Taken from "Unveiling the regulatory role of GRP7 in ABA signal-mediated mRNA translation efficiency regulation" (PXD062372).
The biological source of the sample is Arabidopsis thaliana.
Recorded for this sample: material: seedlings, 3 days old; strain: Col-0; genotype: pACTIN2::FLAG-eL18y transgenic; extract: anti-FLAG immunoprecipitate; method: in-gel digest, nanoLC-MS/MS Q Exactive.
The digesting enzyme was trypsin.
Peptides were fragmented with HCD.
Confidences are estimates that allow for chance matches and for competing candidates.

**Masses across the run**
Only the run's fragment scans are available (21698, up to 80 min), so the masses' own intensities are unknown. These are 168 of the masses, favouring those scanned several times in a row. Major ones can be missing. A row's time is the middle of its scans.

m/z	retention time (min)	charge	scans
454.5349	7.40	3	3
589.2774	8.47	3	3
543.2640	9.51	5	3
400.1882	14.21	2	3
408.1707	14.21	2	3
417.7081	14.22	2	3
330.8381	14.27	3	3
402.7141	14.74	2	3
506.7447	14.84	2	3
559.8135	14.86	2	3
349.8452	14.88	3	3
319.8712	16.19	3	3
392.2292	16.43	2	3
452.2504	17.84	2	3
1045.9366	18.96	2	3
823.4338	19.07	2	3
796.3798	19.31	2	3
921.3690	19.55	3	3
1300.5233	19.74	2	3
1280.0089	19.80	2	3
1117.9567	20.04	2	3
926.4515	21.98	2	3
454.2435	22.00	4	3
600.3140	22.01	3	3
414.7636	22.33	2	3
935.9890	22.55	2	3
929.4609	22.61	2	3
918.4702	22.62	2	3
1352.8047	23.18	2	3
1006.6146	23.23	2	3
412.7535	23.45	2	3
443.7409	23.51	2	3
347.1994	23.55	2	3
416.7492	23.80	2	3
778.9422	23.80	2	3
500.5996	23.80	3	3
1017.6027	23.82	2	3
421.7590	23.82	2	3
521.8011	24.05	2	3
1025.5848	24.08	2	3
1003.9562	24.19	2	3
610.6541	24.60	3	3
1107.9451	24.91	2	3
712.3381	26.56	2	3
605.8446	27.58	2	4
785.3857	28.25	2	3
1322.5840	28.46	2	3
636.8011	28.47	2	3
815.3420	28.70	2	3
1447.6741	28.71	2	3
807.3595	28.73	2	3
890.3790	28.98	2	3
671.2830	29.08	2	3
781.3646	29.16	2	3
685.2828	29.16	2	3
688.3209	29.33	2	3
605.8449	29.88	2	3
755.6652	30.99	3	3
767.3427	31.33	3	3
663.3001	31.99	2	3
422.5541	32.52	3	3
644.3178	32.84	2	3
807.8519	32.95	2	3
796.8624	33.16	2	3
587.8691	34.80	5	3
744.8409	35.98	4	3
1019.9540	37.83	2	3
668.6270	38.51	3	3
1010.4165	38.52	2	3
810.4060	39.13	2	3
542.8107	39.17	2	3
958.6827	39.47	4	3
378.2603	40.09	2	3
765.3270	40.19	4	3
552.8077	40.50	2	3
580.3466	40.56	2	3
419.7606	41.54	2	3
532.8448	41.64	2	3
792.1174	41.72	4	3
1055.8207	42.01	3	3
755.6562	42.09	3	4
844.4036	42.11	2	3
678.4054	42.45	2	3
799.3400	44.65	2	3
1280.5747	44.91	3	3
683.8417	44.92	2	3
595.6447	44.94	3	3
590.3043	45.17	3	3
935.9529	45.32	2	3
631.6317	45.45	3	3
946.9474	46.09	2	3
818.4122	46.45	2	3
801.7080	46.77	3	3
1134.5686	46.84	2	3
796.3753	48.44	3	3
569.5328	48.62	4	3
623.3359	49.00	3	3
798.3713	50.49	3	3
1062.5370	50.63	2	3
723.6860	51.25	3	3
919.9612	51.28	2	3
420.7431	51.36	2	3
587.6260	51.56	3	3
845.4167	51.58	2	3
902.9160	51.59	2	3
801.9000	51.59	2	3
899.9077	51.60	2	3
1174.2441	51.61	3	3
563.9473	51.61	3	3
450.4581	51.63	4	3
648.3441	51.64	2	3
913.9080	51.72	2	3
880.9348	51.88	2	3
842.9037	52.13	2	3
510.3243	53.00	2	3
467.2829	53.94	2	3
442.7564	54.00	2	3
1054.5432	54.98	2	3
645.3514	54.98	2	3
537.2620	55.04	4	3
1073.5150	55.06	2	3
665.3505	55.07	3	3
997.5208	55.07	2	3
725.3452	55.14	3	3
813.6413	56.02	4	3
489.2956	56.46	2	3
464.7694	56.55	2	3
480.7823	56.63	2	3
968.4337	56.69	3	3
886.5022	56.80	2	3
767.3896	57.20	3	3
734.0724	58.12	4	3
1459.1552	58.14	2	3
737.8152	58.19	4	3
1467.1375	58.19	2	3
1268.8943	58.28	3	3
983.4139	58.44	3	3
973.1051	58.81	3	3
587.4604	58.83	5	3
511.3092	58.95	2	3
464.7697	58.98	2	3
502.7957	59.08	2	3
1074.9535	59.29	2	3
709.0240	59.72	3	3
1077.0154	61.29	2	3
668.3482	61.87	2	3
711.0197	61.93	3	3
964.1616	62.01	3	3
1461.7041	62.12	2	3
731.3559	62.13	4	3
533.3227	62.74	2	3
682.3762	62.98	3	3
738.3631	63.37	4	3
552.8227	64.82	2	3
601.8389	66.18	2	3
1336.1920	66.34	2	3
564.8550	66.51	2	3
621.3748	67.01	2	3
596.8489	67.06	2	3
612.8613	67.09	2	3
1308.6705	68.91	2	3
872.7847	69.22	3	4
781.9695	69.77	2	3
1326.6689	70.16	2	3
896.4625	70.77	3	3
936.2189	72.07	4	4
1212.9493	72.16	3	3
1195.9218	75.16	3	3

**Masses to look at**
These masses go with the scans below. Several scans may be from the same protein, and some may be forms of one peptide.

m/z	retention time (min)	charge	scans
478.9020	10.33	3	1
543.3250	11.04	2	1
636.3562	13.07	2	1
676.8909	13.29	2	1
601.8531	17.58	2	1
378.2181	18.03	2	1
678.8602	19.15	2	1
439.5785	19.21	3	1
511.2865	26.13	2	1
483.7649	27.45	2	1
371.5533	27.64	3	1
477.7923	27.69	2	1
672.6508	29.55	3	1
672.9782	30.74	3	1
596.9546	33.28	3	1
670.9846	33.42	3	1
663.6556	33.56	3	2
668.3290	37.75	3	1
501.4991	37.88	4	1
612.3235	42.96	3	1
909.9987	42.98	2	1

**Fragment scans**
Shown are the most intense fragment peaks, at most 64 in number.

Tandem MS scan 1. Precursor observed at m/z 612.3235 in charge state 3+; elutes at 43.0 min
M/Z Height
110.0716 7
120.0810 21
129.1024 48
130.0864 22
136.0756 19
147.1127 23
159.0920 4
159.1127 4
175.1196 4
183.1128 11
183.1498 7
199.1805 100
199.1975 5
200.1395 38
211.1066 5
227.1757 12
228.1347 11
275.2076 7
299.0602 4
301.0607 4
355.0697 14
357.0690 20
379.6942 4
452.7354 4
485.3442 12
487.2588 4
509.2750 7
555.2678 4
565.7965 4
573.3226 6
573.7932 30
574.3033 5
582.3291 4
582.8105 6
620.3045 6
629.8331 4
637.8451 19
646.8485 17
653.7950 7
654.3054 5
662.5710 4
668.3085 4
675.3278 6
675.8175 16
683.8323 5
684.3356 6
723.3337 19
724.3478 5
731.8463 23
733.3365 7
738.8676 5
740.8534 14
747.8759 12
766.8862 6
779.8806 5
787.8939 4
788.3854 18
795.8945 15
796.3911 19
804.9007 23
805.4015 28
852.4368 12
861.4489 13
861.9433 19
Annotated peaks:
y1-H2O	129.1024
y1-NH3	130.0864
y1	147.1127
a2	199.1805
b2	227.1757
y2	275.2076
y4	485.3442
y11-H2O++	637.8451
y11++	646.8485
y13-H2O++	738.8676
y13++	747.8759
y14-H2O++	795.8945
y14-NH3++	796.3911
y14++	804.9007
y14++ isotope	805.4015
y15-H2O++	852.4368
y15++	861.4489
y15++ isotope	861.9433
What it could be:
1. IINSDEIQSVVNPIKK and a calcium ion in place of two protons (+37.947 Da), position not fixed by the fragments [low]

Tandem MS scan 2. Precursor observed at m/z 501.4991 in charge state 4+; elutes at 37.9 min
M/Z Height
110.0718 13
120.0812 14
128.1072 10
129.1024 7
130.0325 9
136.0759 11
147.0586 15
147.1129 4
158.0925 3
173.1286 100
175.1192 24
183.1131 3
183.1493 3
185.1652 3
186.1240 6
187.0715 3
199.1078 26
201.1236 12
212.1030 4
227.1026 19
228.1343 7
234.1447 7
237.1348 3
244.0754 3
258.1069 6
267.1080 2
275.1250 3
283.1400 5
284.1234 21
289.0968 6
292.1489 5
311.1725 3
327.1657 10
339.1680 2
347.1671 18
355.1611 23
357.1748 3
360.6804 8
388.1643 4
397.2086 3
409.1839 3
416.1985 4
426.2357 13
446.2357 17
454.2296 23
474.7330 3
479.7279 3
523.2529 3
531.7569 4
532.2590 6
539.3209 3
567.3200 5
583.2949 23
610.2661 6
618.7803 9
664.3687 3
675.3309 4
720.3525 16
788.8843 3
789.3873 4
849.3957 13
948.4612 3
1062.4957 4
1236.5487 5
Annotated peaks:
Imm-H	110.0718
y1-NH3	158.0925
a2	173.1286
y1	175.1192
b2-H2O	183.1131
int. EG	187.0715
int. PE-CO	199.1078
b2	201.1236
int. PE	227.1026
int. GAV	228.1343
int. HV	237.1348
int. EGA	258.1069
int. EH	267.1080
int. HH	275.1250
int. PEG	284.1234
int. C[+71.0371]N	289.0968
y5++	292.1489
y3	347.1671
int. PEGA	355.1611
int. EGAV	357.1748
y6++	360.6804
int. C[+71.0371]NV	388.1643
int. IPEG	397.2086
int. HVGD	409.1839
y7-H2O++	416.1985
y4	446.2357
int. PEGAV	454.2296
y8++	474.7330
y9++	531.7569
y5	583.2949
y10-NH3++	610.2661
y10++	618.7803
y6	720.3525
y14++	788.8843
y14++ isotope	789.3873
y7	849.3957
y8	948.4612
y9	1062.4957
y10	1236.5487
What it could be:
1. SIPEGAVIC[+71.0371]NVEHHVGDR [fairly high]

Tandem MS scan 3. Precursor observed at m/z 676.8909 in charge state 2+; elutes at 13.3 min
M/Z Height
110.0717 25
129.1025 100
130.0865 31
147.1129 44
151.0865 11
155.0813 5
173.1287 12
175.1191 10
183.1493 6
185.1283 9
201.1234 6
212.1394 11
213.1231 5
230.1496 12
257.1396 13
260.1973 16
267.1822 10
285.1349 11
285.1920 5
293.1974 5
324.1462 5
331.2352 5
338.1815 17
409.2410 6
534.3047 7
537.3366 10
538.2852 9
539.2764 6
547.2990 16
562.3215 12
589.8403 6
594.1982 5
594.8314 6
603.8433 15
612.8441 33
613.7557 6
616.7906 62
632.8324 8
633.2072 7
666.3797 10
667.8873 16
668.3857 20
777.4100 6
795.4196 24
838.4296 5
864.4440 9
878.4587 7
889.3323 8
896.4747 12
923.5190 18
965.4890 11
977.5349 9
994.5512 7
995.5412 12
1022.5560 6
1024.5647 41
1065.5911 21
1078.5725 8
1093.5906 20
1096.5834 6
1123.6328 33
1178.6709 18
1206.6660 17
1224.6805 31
Annotated peaks:
y1-H2O	129.1025
y1-NH3	130.0865
y1	147.1129
int. TV-CO	173.1287
int. AL	185.1283
int. TV	201.1234
b2-H2O	212.1394
b2-NH3	213.1231
b2	230.1496
y2	260.1973
y3	331.2352
b10++	547.2990
y10++	562.3215
b11-H2O++	594.8314
b11++	603.8433
y11++	612.8441
y6	666.3797
p-H2O++	667.8873
p-NH3++	668.3857
y7-H2O	777.4100
y7	795.4196
b7	838.4296
y8	923.5190
a9	994.5512
b9	1022.5560
y9	1024.5647
a10	1065.5911
b10	1093.5906
y10	1123.6328
a11	1178.6709
b11	1206.6660
y11	1224.6805
What it could be:
1. KTVTKEEALAIK plus a sodium ion in place of a proton (+21.982 Da), site not determined [fairly high]

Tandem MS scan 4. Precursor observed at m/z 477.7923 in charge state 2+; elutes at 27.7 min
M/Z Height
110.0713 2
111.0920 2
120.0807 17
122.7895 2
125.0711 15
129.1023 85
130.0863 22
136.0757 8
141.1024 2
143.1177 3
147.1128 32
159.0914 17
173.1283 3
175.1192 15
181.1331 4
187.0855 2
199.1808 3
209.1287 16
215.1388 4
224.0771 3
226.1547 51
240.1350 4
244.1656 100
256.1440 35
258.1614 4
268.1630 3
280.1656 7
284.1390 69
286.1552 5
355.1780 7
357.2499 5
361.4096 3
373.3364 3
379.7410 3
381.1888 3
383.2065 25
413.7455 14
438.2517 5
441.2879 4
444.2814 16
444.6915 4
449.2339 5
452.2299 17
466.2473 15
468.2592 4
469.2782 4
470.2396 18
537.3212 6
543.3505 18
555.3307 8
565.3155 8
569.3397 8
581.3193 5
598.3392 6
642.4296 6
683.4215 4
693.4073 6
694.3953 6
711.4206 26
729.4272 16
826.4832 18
Annotated peaks:
y1-H2O	129.1023
y1-NH3	130.0863
y1	147.1128
Imm-W	159.0914
b2-NH3	209.1287
b2	226.1547
y2	244.1656
int. PW-CO	256.1440
int. WV-CO	258.1614
int. PW	284.1390
int. WV	286.1552
y3	357.2499
int. PWV	383.2065
y7++	413.7455
y4	444.2814
p-NH3++	469.2782
int. PWVS	470.2396
y5	543.3505
b5	598.3392
a6	683.4215
b6-H2O	693.4073
b6-NH3	694.3953
b6	711.4206
y6	729.4272
y7	826.4832
What it could be:
1. KPWVSLPK [high]

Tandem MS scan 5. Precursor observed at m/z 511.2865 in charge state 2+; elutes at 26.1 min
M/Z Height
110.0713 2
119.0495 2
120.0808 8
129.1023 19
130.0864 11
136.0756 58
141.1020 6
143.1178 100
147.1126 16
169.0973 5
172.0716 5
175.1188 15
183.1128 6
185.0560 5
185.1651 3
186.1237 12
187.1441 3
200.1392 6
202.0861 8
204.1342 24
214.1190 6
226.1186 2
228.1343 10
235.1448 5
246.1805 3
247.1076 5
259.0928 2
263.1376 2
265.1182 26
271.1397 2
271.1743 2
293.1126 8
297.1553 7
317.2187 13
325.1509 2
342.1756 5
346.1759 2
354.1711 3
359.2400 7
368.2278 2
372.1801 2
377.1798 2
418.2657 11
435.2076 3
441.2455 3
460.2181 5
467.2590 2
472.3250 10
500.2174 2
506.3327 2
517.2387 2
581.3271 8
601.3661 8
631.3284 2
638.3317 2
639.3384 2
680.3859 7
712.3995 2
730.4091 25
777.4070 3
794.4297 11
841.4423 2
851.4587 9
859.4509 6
Annotated peaks:
y1-H2O	129.1023
y1-NH3	130.0864
Imm-Y	136.0756
a1	143.1178
y1	147.1126
int. GN	172.0716
y2-H2O	186.1237
a2	200.1392
y2	204.1342
int. NV	214.1190
b2	228.1343
int. VY-CO	235.1448
int. YT-H2O	247.1076
int. VY	263.1376
int. YT	265.1182
int. GNV	271.1397
y3	317.2187
b3-NH3	325.1509
b3	342.1756
int. NVY	377.1798
y4	418.2657
b4	441.2455
y5	581.3271
y6	680.3859
y7-NH3	777.4070
y7	794.4297
y8	851.4587
What it could be:
1. [+57.0215]-LGNVYTIGK [fairly high]

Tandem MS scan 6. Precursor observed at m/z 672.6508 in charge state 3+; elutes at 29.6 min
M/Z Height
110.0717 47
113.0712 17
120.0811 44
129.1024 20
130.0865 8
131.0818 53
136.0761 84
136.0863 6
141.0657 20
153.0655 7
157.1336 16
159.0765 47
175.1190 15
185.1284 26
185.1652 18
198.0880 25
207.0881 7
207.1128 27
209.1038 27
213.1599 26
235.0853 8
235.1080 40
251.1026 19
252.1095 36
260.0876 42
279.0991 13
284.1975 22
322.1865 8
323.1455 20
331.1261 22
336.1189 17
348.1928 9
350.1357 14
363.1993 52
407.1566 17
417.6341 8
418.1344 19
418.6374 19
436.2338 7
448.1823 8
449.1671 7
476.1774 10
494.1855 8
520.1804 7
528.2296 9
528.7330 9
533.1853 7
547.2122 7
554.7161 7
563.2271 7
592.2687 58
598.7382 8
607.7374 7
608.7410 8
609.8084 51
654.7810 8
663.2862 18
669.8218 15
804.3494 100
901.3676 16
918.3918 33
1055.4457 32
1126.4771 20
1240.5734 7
Annotated peaks:
Imm-H	110.0717
a2	131.0818
Imm-Y	136.0761
b2-H2O	141.0657
int. AI-CO	157.1336
b2	159.0765
y1	175.1190
int. AI	185.1284
int. IV-CO	185.1652
b3-H2O	198.0880
int. YA-CO	207.1128
int. AH	209.1038
int. IV	213.1599
int. YA	235.1080
int. DY-CO	251.1026
int. HN	252.1095
int. SGD	260.0876
int. DY	279.0991
int. AIV	284.1975
int. IAH	322.1865
int. AHN	323.1455
b4	331.1261
int. GDY	336.1189
int. YAI	348.1928
int. DYA	350.1357
y3	363.1993
int. GDYA	407.1566
int. IAHN	436.2338
b5-H2O	476.1774
b5	494.1855
y9++	528.2296
y9++ isotope	528.7330
b6-H2O	547.2122
y5	592.2687
y12++	669.8218
y7	804.3494
y8-NH3	901.3676
y8	918.3918
y9	1055.4457
y10	1126.4771
What it could be:
1. ASGDYAIVIAHNPDNDTSR [high]

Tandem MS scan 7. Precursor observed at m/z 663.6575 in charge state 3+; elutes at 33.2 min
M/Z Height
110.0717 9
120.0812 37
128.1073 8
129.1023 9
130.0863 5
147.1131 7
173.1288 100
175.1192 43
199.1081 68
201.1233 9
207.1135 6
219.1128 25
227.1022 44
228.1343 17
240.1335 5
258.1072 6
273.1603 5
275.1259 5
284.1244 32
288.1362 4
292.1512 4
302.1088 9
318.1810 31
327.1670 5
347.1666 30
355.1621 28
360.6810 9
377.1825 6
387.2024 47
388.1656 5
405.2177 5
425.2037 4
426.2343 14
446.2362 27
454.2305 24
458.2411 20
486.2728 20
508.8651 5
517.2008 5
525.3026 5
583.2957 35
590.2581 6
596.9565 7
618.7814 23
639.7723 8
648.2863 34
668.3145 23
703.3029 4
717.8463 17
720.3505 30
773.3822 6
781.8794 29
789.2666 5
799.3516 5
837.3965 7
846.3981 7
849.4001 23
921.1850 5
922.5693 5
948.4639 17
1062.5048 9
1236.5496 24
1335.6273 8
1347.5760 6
Compared with scan 2, this peptide measures about 14.02 Da lighter. Shared peaks include scan 2's y4, y5, y5++, y6, y6++, y7, y8 and y9. Shifted by that mass, divided by the ion's charge: scan 2's y14++ to 781.8794.
Annotated peaks:
Imm-H	110.0717
a2	173.1288
y1	175.1192
int. PE-CO	199.1081
b2	201.1233
int. PE	227.1022
int. GAV	228.1343
int. EGA	258.1072
int. HH	275.1259
int. PEG	284.1244
y5++	292.1512
y3	347.1666
int. PEGA	355.1621
y6++	360.6810
int. IC[+57.0215]N	388.1656
y7++	425.2037
y4	446.2362
int. PEGAV	454.2305
y5	583.2957
y16+++	596.9565
y11++	668.3145
y12++	717.8463
y6	720.3505
y14++	781.8794
y15-H2O++	837.3965
y15++	846.3981
y7	849.4001
y8	948.4639
y9	1062.5048
y11	1335.6273
What it could be:
1. SIPEGAVIC[+57.0215]NVEHHVGDR [high]

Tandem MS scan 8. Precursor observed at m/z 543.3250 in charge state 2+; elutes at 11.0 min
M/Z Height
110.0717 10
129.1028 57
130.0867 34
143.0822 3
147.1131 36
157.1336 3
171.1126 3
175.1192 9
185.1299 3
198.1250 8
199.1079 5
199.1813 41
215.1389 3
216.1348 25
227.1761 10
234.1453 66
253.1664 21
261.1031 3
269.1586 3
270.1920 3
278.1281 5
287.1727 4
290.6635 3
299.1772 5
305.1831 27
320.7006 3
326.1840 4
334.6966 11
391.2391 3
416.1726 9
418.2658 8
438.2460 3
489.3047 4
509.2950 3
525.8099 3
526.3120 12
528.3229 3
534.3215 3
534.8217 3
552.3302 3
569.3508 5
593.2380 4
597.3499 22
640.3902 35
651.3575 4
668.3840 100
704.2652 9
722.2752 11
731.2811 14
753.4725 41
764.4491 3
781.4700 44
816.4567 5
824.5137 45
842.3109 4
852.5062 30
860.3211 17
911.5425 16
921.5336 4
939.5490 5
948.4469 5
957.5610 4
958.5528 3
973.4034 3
Annotated peaks:
y1-H2O	129.1028
y1-NH3	130.0867
int. AA	143.0822
y1	147.1131
int. AL-CO	157.1336
int. AL	185.1299
y2-H2O	216.1348
y2	234.1453
b2-NH3	253.1664
b2	270.1920
y3-H2O	287.1727
b6-NH3++	290.6635
b6++	299.1772
y3	305.1831
b7-NH3++	326.1840
b7++	334.6966
b8++	391.2391
y4	418.2658
b4-NH3	438.2460
y5	489.3047
b5	526.3120
p-H2O++	534.3215
p-H2O++ isotope	534.8217
a6	569.3508
b6	597.3499
a7	640.3902
b7-NH3	651.3575
b7	668.3840
a8	753.4725
b8-NH3	764.4491
b8	781.4700
y9	816.4567
a9	824.5137
b9	852.5062
a10	911.5425
b10-H2O	921.5336
b10	939.5490
What it could be:
1. LRGQAAALASK [high]

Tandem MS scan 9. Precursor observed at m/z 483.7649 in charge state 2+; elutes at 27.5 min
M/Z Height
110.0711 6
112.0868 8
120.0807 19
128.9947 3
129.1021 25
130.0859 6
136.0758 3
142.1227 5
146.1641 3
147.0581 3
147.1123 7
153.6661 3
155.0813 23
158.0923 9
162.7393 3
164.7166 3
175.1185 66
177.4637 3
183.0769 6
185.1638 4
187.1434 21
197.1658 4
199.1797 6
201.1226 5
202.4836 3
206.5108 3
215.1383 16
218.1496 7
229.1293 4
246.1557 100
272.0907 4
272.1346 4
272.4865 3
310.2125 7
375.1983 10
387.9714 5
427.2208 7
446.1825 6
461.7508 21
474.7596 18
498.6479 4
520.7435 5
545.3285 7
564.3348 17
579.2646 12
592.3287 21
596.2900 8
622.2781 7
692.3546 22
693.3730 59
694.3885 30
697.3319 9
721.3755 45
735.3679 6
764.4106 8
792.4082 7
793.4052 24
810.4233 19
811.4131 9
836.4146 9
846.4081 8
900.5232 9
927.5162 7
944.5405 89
Annotated peaks:
Imm-R-NH3	112.0868
y1-NH3	158.0923
y1	175.1185
a2	187.1434
b2	215.1383
y2-NH3	229.1293
y2	246.1557
b3-H2O	310.2125
y3	375.1983
y7++	427.2208
p-H2O++	474.7596
a5	564.3348
b5	592.3287
y5-NH3	622.2781
a6	693.3730
b6	721.3755
y6-NH3	735.3679
a7	764.4106
b7	792.4082
y7-NH3	836.4146
What it could be:
1. LTIIEEAR with a sodium ion in place of a proton (+21.982 Da); the site is not settled [fairly high]

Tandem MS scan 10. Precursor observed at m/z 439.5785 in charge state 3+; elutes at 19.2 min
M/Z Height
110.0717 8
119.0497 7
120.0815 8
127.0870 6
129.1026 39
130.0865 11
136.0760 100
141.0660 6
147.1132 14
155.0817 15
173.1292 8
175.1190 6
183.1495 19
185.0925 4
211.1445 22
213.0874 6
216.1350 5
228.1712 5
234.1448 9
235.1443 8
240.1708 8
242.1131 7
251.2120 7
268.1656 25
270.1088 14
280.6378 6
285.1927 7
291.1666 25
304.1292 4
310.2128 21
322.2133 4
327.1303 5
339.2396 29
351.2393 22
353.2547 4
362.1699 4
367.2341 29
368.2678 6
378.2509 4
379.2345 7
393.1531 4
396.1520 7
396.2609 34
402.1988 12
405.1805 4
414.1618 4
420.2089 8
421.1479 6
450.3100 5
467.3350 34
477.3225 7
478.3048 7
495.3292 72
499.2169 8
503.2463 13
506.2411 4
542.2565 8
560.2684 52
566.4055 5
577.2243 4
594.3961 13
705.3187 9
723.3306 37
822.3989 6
Annotated peaks:
int. GP-CO	127.0870
y1-H2O	129.1026
y1-NH3	130.0865
Imm-Y	136.0760
int. GT[-18.0106]	141.0660
y1	147.1132
int. GP	155.0817
int. PL-CO	183.1495
int. T[-18.0106]E-CO	185.0925
int. PL	211.1445
int. T[-18.0106]E	213.0874
y2-H2O	216.1350
y2	234.1448
int. GPL	268.1656
int. GT[-18.0106]E	270.1088
y6++	280.6378
y3	291.1666
int. YGT[-18.0106]	304.1292
int. PLV	310.2128
int. GT[-18.0106]EG	327.1303
y7++	362.1699
int. GPLV	367.2341
a4	368.2678
b4-H2O	378.2509
b7++	379.2345
b4	396.2609
y4-H2O	402.1988
y4	420.2089
a5	467.3350
b5-H2O	477.3225
b5-NH3	478.3048
b5	495.3292
y5	503.2463
y6-H2O	542.2565
y6	560.2684
a6	566.4055
b6	594.3961
y7-H2O	705.3187
y7	723.3306
y8	822.3989
What it could be:
1. KGPLVVYGT[-18.0106]EGSK [fairly high]

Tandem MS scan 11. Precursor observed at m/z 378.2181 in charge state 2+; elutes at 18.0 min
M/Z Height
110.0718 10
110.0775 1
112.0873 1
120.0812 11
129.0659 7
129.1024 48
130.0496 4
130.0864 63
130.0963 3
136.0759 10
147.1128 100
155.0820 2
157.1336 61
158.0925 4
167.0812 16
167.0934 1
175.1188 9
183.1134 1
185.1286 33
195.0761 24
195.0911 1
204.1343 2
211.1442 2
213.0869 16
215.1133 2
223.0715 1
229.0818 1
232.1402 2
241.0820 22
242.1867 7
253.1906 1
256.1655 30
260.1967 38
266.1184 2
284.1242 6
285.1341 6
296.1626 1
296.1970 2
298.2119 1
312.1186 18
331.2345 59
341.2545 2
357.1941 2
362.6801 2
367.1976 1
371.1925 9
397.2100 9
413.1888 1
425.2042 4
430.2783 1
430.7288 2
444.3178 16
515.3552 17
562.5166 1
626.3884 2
Annotated peaks:
y1-H2O	129.1024
y1-NH3	130.0864
y1	147.1128
int. AL-CO	157.1336
int. AL	185.1286
a2	213.0869
b2-H2O	223.0715
b2	241.0820
y2-H2O	242.1867
int. ALA	256.1655
y2	260.1967
a3	284.1242
int. E[-18.0106]AL	296.1626
int. LAI	298.2119
b3	312.1186
y3	331.2345
int. E[-18.0106]ALA	367.1976
a4	397.2100
b4	425.2042
y4	444.3178
y5	515.3552
y6	626.3884
What it could be:
1. EE[-18.0106]ALAIK [low]
2. E[-18.0106]EALAIK [low]
Positional isomers that this scan does not fully resolve.

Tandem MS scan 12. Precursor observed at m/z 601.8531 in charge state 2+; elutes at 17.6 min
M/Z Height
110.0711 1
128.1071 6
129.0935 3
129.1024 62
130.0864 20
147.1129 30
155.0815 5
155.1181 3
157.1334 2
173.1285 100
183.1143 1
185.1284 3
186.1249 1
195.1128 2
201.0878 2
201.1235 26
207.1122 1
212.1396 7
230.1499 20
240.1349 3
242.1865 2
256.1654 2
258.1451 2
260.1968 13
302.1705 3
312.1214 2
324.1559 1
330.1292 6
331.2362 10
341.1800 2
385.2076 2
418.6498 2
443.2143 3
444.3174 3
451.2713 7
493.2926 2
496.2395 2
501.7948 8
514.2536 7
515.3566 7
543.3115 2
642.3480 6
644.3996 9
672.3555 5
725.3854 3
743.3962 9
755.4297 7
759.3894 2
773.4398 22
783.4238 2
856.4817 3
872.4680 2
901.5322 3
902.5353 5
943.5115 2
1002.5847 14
Against scan 3, the neutral mass is about 150.08 Da lighter. Shared peaks include that scan's y1, y2 and y3. Moved by the same mass: that scan's b9 to 872.4680 (b8 here), b10 to 943.5115 (b9 here), y8 to 773.4398 (y7 here).
Annotated peaks:
y1-H2O	129.1024
y1-NH3	130.0864
y1	147.1129
int. AL-CO	157.1334
a2	173.1285
b2-H2O	183.1143
int. AL	185.1284
int. EA	201.0878
b2	201.1235
int. TK-H2O	212.1396
int. TK	230.1499
int. KE-H2O	240.1349
y2-H2O	242.1865
int. ALA	256.1654
int. KE	258.1451
y2	260.1968
b3	302.1705
int. EEA-H2O	312.1214
int. EEA	330.1292
y3	331.2362
int. EALA	385.2076
int. EEAL	443.2143
y4	444.3174
y8++	451.2713
y9++	501.7948
y5	515.3566
y6	644.3996
y7-H2O	755.4297
b7	759.3894
y7	773.4398
b8	872.4680
y8	901.5322
b9	943.5115
y9	1002.5847
What it could be:
1. TVTKEEALAIK [high]

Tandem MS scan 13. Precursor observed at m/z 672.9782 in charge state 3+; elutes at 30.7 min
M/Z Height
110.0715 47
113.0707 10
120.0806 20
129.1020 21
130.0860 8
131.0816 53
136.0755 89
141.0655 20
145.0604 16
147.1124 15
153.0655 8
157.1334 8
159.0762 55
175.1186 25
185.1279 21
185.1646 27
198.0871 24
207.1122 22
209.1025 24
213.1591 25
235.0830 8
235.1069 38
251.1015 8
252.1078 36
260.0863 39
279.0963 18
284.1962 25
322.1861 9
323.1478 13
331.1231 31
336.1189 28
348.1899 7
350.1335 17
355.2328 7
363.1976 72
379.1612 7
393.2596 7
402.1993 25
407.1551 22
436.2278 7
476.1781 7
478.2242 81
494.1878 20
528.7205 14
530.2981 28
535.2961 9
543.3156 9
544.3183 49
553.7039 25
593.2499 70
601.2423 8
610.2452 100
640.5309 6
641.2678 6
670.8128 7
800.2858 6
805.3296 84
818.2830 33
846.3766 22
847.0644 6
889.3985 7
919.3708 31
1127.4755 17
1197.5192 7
Relative to scan 6, this peptide measures about 0.98 Da heavier. Recurring here: that scan's b2, b4, b5, y1 and y3. Moved by the same mass, divided by the ion's charge: that scan's y5 to 593.2499, y7 to 805.3296, y8 to 919.3708, y9++ to 528.7205, y10 to 1127.4755.
Annotated peaks:
Imm-H	110.0715
a2	131.0816
Imm-Y	136.0755
b2-H2O	141.0655
int. SG	145.0604
int. AI-CO	157.1334
b2	159.0762
y1	175.1186
int. AI	185.1279
int. IV-CO	185.1646
b3-H2O	198.0871
int. YA-CO	207.1122
int. AH	209.1025
int. IV	213.1591
int. YA	235.1069
int. DY-CO	251.1015
int. HN	252.1078
int. SGD	260.0863
int. DY	279.0963
int. AIV	284.1962
int. IAH	322.1861
int. AHN	323.1478
b4	331.1231
int. GDY	336.1189
int. YAI	348.1899
int. DYA	350.1335
y3	363.1976
int. GDYA	407.1551
int. IAHN	436.2278
b5-H2O	476.1781
y4	478.2242
b5	494.1878
y9++	528.7205
y5	593.2499
y7	805.3296
y8	919.3708
y10	1127.4755
What it could be:
1. ASGDYAIVIAHNPDN[+0.9840]DTSR [high]

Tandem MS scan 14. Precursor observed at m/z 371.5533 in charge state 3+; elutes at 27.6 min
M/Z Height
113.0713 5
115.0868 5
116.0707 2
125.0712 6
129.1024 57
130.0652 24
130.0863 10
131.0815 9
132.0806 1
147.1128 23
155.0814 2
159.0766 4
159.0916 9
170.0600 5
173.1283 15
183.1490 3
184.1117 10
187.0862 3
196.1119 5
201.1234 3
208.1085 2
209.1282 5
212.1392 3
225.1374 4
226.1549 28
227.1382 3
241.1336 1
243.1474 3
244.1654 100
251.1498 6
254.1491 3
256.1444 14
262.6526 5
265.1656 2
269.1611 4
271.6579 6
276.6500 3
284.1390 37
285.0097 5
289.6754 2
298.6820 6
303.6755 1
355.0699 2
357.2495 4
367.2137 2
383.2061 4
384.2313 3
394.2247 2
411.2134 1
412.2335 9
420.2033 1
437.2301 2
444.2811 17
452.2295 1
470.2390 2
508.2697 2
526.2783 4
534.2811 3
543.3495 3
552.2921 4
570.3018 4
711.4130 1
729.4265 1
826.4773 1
Relative to scan 4, this peptide measures about 158.07 Da heavier. The peaks in common include that scan's y1, y2, y3, y4, y5, y6 and y7.
Annotated peaks:
y1-H2O	129.1024
y1-NH3	130.0863
a2	131.0815
y1	147.1128
b2	159.0766
Imm-W	159.0916
y2-H2O	226.1549
y2-NH3	227.1382
y2	244.1654
b3-H2O	269.1611
b5-H2O++	276.6500
y3	357.2495
int. PWV	383.2061
int. KPW	412.2335
y4	444.2811
int. PWVS	470.2390
y5	543.3495
b5-H2O	552.2921
b5	570.3018
y6-H2O	711.4130
y6	729.4265
y7	826.4773
What it could be:
1. GTKPWVSLPK [high]

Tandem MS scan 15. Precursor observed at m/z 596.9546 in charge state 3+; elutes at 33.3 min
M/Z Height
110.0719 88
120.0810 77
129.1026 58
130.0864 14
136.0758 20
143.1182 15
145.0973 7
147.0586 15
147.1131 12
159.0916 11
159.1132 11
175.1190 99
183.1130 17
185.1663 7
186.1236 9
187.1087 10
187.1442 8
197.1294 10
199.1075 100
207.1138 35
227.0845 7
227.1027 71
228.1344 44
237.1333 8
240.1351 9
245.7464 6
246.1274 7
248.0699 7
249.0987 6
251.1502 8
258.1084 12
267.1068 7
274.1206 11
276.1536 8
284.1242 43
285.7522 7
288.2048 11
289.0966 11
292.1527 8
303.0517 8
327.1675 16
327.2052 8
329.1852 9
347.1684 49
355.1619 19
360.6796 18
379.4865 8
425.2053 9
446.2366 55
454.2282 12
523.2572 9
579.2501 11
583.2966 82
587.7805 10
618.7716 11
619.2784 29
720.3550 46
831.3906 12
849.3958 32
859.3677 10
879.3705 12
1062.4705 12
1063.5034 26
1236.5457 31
Relative to scan 7, the neutral mass is about 200.11 Da lighter. The peaks in common include scan 7's y3, y4, y5, y5++, y6, y6++, y7 and y7++.
Annotated peaks:
Imm-H	110.0719
y1	175.1190
a2	199.1075
b2	227.1027
int. GAV	228.1344
int. HV	237.1333
int. IC[+57.0215]-CO	246.1274
int. EH-H2O	249.0987
int. EGA	258.1084
int. EH	267.1068
int. IC[+57.0215]	274.1206
b3	284.1242
y5++	292.1527
a4	327.1675
y3	347.1684
b4	355.1619
y6++	360.6796
y7++	425.2053
y4	446.2366
b5	454.2282
y5	583.2966
y6	720.3550
y7-H2O	831.3906
y7	849.3958
What it could be:
1. PEGAVIC[+57.0215]NVEHHVGDR [high]

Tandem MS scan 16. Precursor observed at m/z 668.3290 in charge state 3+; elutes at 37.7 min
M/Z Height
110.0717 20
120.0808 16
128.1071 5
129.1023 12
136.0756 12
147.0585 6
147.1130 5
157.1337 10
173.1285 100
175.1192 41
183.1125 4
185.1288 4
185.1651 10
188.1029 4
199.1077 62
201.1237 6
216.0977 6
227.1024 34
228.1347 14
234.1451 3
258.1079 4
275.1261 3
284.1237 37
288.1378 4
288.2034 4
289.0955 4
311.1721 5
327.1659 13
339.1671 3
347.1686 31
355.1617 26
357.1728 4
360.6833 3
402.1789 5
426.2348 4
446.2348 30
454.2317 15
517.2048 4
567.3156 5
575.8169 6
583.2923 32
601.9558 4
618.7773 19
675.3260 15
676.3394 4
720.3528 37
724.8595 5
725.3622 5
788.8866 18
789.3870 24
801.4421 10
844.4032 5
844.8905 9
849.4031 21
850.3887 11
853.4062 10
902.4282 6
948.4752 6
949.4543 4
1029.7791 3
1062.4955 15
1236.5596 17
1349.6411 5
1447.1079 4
The same neutral mass as scan 2, at another charge and at about the same time. Recurring here: that scan's y6, y6++, y7, y8, y9, y10, y10++ and y14++.
Annotated peaks:
Imm-H	110.0717
a2	173.1285
y1	175.1192
b2-H2O	183.1125
int. PE-CO	199.1077
b2	201.1237
int. PE	227.1024
int. GAV	228.1347
int. EGA	258.1079
int. HH	275.1261
int. PEG	284.1237
int. IC[+71.0371]	288.1378
int. C[+71.0371]N	289.0955
y3	347.1686
int. PEGA	355.1617
y6++	360.6833
int. IC[+71.0371]N	402.1789
y4	446.2348
int. PEGAV	454.2317
int. C[+71.0371]NVE	517.2048
int. PEGAVI	567.3156
y5	583.2923
y10++	618.7773
y11++	675.3260
y6	720.3528
y12++	724.8595
y12++ isotope	725.3622
y14++	788.8866
y14++ isotope	789.3870
y15-H2O++	844.4032
y15-NH3++	844.8905
y7	849.4031
y15++	853.4062
y8	948.4752
y17-H2O++	949.4543
y9	1062.4955
y10	1236.5596
y11	1349.6411
What it could be:
1. SIPEGAVIC[+71.0371]NVEHHVGDR [fairly high]

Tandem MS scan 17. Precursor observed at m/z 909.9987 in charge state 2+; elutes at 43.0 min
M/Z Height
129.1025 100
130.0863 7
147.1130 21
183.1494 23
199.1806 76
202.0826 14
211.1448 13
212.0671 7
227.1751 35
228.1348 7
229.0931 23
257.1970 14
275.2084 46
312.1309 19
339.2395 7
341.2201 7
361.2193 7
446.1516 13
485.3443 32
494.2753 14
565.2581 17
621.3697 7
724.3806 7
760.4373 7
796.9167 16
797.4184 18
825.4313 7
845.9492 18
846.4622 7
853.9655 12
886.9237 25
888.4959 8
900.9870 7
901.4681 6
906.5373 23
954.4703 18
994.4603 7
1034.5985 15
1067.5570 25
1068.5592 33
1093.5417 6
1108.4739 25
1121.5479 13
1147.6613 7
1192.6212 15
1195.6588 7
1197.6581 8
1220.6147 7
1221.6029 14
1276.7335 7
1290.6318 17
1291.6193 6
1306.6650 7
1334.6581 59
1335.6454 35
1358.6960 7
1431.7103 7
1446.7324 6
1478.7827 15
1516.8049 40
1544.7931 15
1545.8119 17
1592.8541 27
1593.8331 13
Annotated peaks: no ion series assigned
What it could be: unassigned

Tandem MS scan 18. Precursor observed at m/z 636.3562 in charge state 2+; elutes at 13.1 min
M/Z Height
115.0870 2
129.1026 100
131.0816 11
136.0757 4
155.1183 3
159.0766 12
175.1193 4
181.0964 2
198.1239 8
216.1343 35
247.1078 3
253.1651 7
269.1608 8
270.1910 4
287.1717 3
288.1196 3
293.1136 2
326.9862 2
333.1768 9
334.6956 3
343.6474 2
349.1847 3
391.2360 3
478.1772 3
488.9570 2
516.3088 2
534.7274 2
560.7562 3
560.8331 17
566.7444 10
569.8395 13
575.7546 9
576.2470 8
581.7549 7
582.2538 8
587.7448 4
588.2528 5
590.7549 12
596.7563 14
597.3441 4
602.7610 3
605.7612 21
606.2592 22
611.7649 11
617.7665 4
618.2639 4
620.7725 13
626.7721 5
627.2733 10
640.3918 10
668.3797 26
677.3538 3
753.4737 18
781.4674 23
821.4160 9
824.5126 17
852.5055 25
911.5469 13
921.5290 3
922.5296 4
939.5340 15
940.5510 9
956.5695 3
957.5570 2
Compared with scan 8, this peptide measures about 186.06 Da heavier. Recurring here: scan 8's b2, b6, b7, b7++, b8, b8++, b9 and b10. Shifted by that mass: that scan's y1 to 333.1768 (y3 here).
Annotated peaks:
b2-NH3	253.1651
int. ASK-H2O	269.1608
b2	270.1910
int. ASK	287.1717
y3	333.1768
b7++	334.6956
b8++	391.2360
b12-H2O++	560.8331
b12++	569.8395
b6	597.3441
a7	640.3918
b7	668.3797
a8	753.4737
b8	781.4674
a9	824.5126
b9	852.5055
b10-H2O	921.5290
b10	939.5340
What it could be:
1. LRGQAAALASKAD [high]

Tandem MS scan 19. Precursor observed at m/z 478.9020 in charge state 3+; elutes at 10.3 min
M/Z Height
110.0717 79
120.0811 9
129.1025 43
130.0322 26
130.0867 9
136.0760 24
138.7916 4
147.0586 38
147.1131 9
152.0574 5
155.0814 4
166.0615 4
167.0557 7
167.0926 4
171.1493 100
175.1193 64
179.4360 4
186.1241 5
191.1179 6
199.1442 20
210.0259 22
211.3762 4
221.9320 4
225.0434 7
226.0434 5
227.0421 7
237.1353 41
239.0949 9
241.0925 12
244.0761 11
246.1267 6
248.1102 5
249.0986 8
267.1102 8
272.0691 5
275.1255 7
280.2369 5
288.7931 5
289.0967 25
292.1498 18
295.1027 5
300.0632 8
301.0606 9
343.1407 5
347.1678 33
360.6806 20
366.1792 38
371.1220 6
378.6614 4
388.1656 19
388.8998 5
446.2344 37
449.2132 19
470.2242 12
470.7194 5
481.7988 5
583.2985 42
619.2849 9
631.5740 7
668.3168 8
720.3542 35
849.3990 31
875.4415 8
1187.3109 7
Against scan 15, this peptide measures about 354.16 Da lighter. Recurring here: that scan's y1, y3, y4, y5, y5++, y6, y6++ and y7.
Annotated peaks:
Imm-H	110.0717
y1	175.1193
y5++	292.1498
y3	347.1678
y6++	360.6806
int. VEH	366.1792
int. IC[+57.0215]N	388.1656
y4	446.2344
y5	583.2985
y11++	668.3168
y6	720.3542
y7	849.3990
What it could be:
1. VIC[+57.0215]NVEHHVGDR [high]

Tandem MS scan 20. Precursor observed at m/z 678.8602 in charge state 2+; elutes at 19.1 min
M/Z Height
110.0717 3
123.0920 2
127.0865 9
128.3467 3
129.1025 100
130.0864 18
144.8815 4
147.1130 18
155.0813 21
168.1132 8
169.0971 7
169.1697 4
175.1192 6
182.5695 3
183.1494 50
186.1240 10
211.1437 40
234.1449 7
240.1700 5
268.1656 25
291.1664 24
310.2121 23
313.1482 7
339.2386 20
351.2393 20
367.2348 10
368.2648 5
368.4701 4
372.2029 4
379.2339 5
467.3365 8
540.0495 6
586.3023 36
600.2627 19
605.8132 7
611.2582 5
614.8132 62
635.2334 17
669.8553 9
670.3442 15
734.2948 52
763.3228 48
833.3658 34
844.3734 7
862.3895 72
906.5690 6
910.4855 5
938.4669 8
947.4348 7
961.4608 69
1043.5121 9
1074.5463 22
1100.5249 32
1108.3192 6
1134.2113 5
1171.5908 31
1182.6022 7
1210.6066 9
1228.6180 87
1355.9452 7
Against scan 10, the neutral mass is about 39.99 Da heavier. Recurring here: that scan's b7++, y1, y2 and y3. Shifted by that mass: that scan's y6 to 600.2627, y7 to 763.3228, y8 to 862.3895.
Annotated peaks:
int. GP-CO	127.0865
y1-H2O	129.1025
y1-NH3	130.0864
y1	147.1130
int. GP	155.0813
b2-H2O	168.1132
b2-NH3	169.0971
int. PL-CO	183.1494
b2	186.1240
int. PL	211.1437
y2	234.1449
int. GPL	268.1656
y3	291.1664
int. PLV	310.2121
int. GPLV	367.2348
b7++	379.2339
y11++	586.3023
y6	600.2627
b12++	605.8132
y12++	614.8132
p-H2O++	669.8553
p-NH3++	670.3442
y7	763.3228
y8-H2O	844.3734
y8	862.3895
y9	961.4608
y10	1074.5463
y11	1171.5908
b12	1210.6066
y12	1228.6180
What it could be:
1. KGPLVVYGTEGSK, carrying a sodium ion in place of a proton (+21.982 Da) at an undetermined site [fairly high]

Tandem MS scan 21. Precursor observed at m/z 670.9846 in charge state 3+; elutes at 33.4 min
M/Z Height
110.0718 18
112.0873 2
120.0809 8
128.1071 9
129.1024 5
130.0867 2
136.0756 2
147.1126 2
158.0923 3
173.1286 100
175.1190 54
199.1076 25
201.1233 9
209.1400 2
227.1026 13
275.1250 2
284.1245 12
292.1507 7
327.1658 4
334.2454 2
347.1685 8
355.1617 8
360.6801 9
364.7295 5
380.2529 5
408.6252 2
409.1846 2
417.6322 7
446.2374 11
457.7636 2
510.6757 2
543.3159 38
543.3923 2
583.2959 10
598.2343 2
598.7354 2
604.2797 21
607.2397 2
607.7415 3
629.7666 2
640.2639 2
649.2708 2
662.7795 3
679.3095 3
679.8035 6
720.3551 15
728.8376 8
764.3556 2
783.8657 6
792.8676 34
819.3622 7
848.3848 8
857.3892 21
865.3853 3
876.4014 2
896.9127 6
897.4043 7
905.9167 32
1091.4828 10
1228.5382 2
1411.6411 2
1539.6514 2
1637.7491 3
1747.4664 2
Relative to scan 7, the neutral mass is about 21.98 Da heavier. Recurring here: scan 7's b2, y1, y3, y4, y5, y5++, y6 and y6++. Shifted by that mass, divided by the ion's charge: scan 7's y11++ to 679.3095, y12++ to 728.8376, y14++ to 792.8676, y15++ to 857.3892, y16+++ to 604.2797.
Annotated peaks:
Imm-H	110.0718
Imm-R-NH3	112.0873
y1-NH3	158.0923
a2	173.1286
y1	175.1190
int. PE-CO	199.1076
b2	201.1233
int. PE	227.1026
int. HH	275.1250
int. PEG	284.1245
y5++	292.1507
y3	347.1685
int. PEGA	355.1617
y6++	360.6801
int. HVGD	409.1846
y4	446.2374
y5	583.2959
y16+++	604.2797
y11++	679.3095
y6	720.3551
y12++	728.8376
y13++	764.3556
y14-H2O++	783.8657
y14++	792.8676
y15-H2O++	848.3848
y15++	857.3892
y16-H2O++	896.9127
y16-NH3++	897.4043
y16++	905.9167
b13-NH3	1411.6411
What it could be:
1. SIPEGAVIC[+57.0215]NVEHHVGDR with a sodium ion in place of a proton (+21.982 Da); the site is not settled [fairly high]

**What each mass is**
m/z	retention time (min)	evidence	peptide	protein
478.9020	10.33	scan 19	VIC[+57.0215]NVEHHVGDR	RPL8C
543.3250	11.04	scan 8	LRGQAAALASK	RPL8C
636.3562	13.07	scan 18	LRGQAAALASKAD	RPL8C
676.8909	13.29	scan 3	KTVTKEEALAIK with a sodium ion in place of a proton (+21.982 Da); the site is not settled	RPL4A
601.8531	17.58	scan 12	TVTKEEALAIK	RPL4A
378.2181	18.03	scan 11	EE[-18.0106]ALAIK (site uncertain)	RPL4A
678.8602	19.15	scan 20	KGPLVVYGTEGSK and a sodium ion in place of a proton (+21.982 Da), position not fixed by the fragments	RPL4A
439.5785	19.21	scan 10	KGPLVVYGT[-18.0106]EGSK	RPL4A
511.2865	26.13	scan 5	[+57.0215]-LGNVYTIGK	RPS4A (or a close relative)
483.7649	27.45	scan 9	LTIIEEAR with a sodium ion in place of a proton (+21.982 Da) (unlocalised)	RPS4A (or a close relative)
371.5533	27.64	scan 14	GTKPWVSLPK	RPS4A (or a close relative)
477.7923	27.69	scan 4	KPWVSLPK	RPS4A (or a close relative)
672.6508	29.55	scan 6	ASGDYAIVIAHNPDNDTSR	RPL8C
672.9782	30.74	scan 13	ASGDYAIVIAHNPDN[+0.9840]DTSR	RPL8C
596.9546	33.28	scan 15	PEGAVIC[+57.0215]NVEHHVGDR	RPL8C
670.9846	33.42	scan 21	SIPEGAVIC[+57.0215]NVEHHVGDR, carrying a sodium ion in place of a proton (+21.982 Da) at an undetermined site	RPL8C
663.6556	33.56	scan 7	SIPEGAVIC[+57.0215]NVEHHVGDR	RPL8C
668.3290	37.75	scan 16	SIPEGAVIC[+71.0371]NVEHHVGDR	RPL8C
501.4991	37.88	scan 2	SIPEGAVIC[+71.0371]NVEHHVGDR	RPL8C
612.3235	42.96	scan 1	IINSDEIQSVVNPIKK with a calcium ion in place of two protons (+37.947 Da); the site is not settled (only a guess)	RPL4A, if the peptide is right
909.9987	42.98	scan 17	unknown	-

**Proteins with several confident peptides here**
- Scans 2, 6, 7, 8, 13, 15, 16, 18, 19 and 21: 6 peptides of Large ribosomal subunit protein uL2x (RPL8C, Q42064). These scans cover residues 106-123, 129-147 and 246-258 of its 258 residues.
- Scans 3, 10, 11, 12 and 20: 4 peptides of Large ribosomal subunit protein uL4z (RPL4A, Q9SF40). These scans cover residues 210-222 and 365-376 of its 406 residues. Scan 1 may belong here too.
- Scans 4, 5, 9 and 14: 4 peptides of Small ribosomal subunit protein eS4z (RPS4A, Q93VH9). These scans cover residues 222-240 and 246-253 of its 261 residues. Each could also come from a close relative.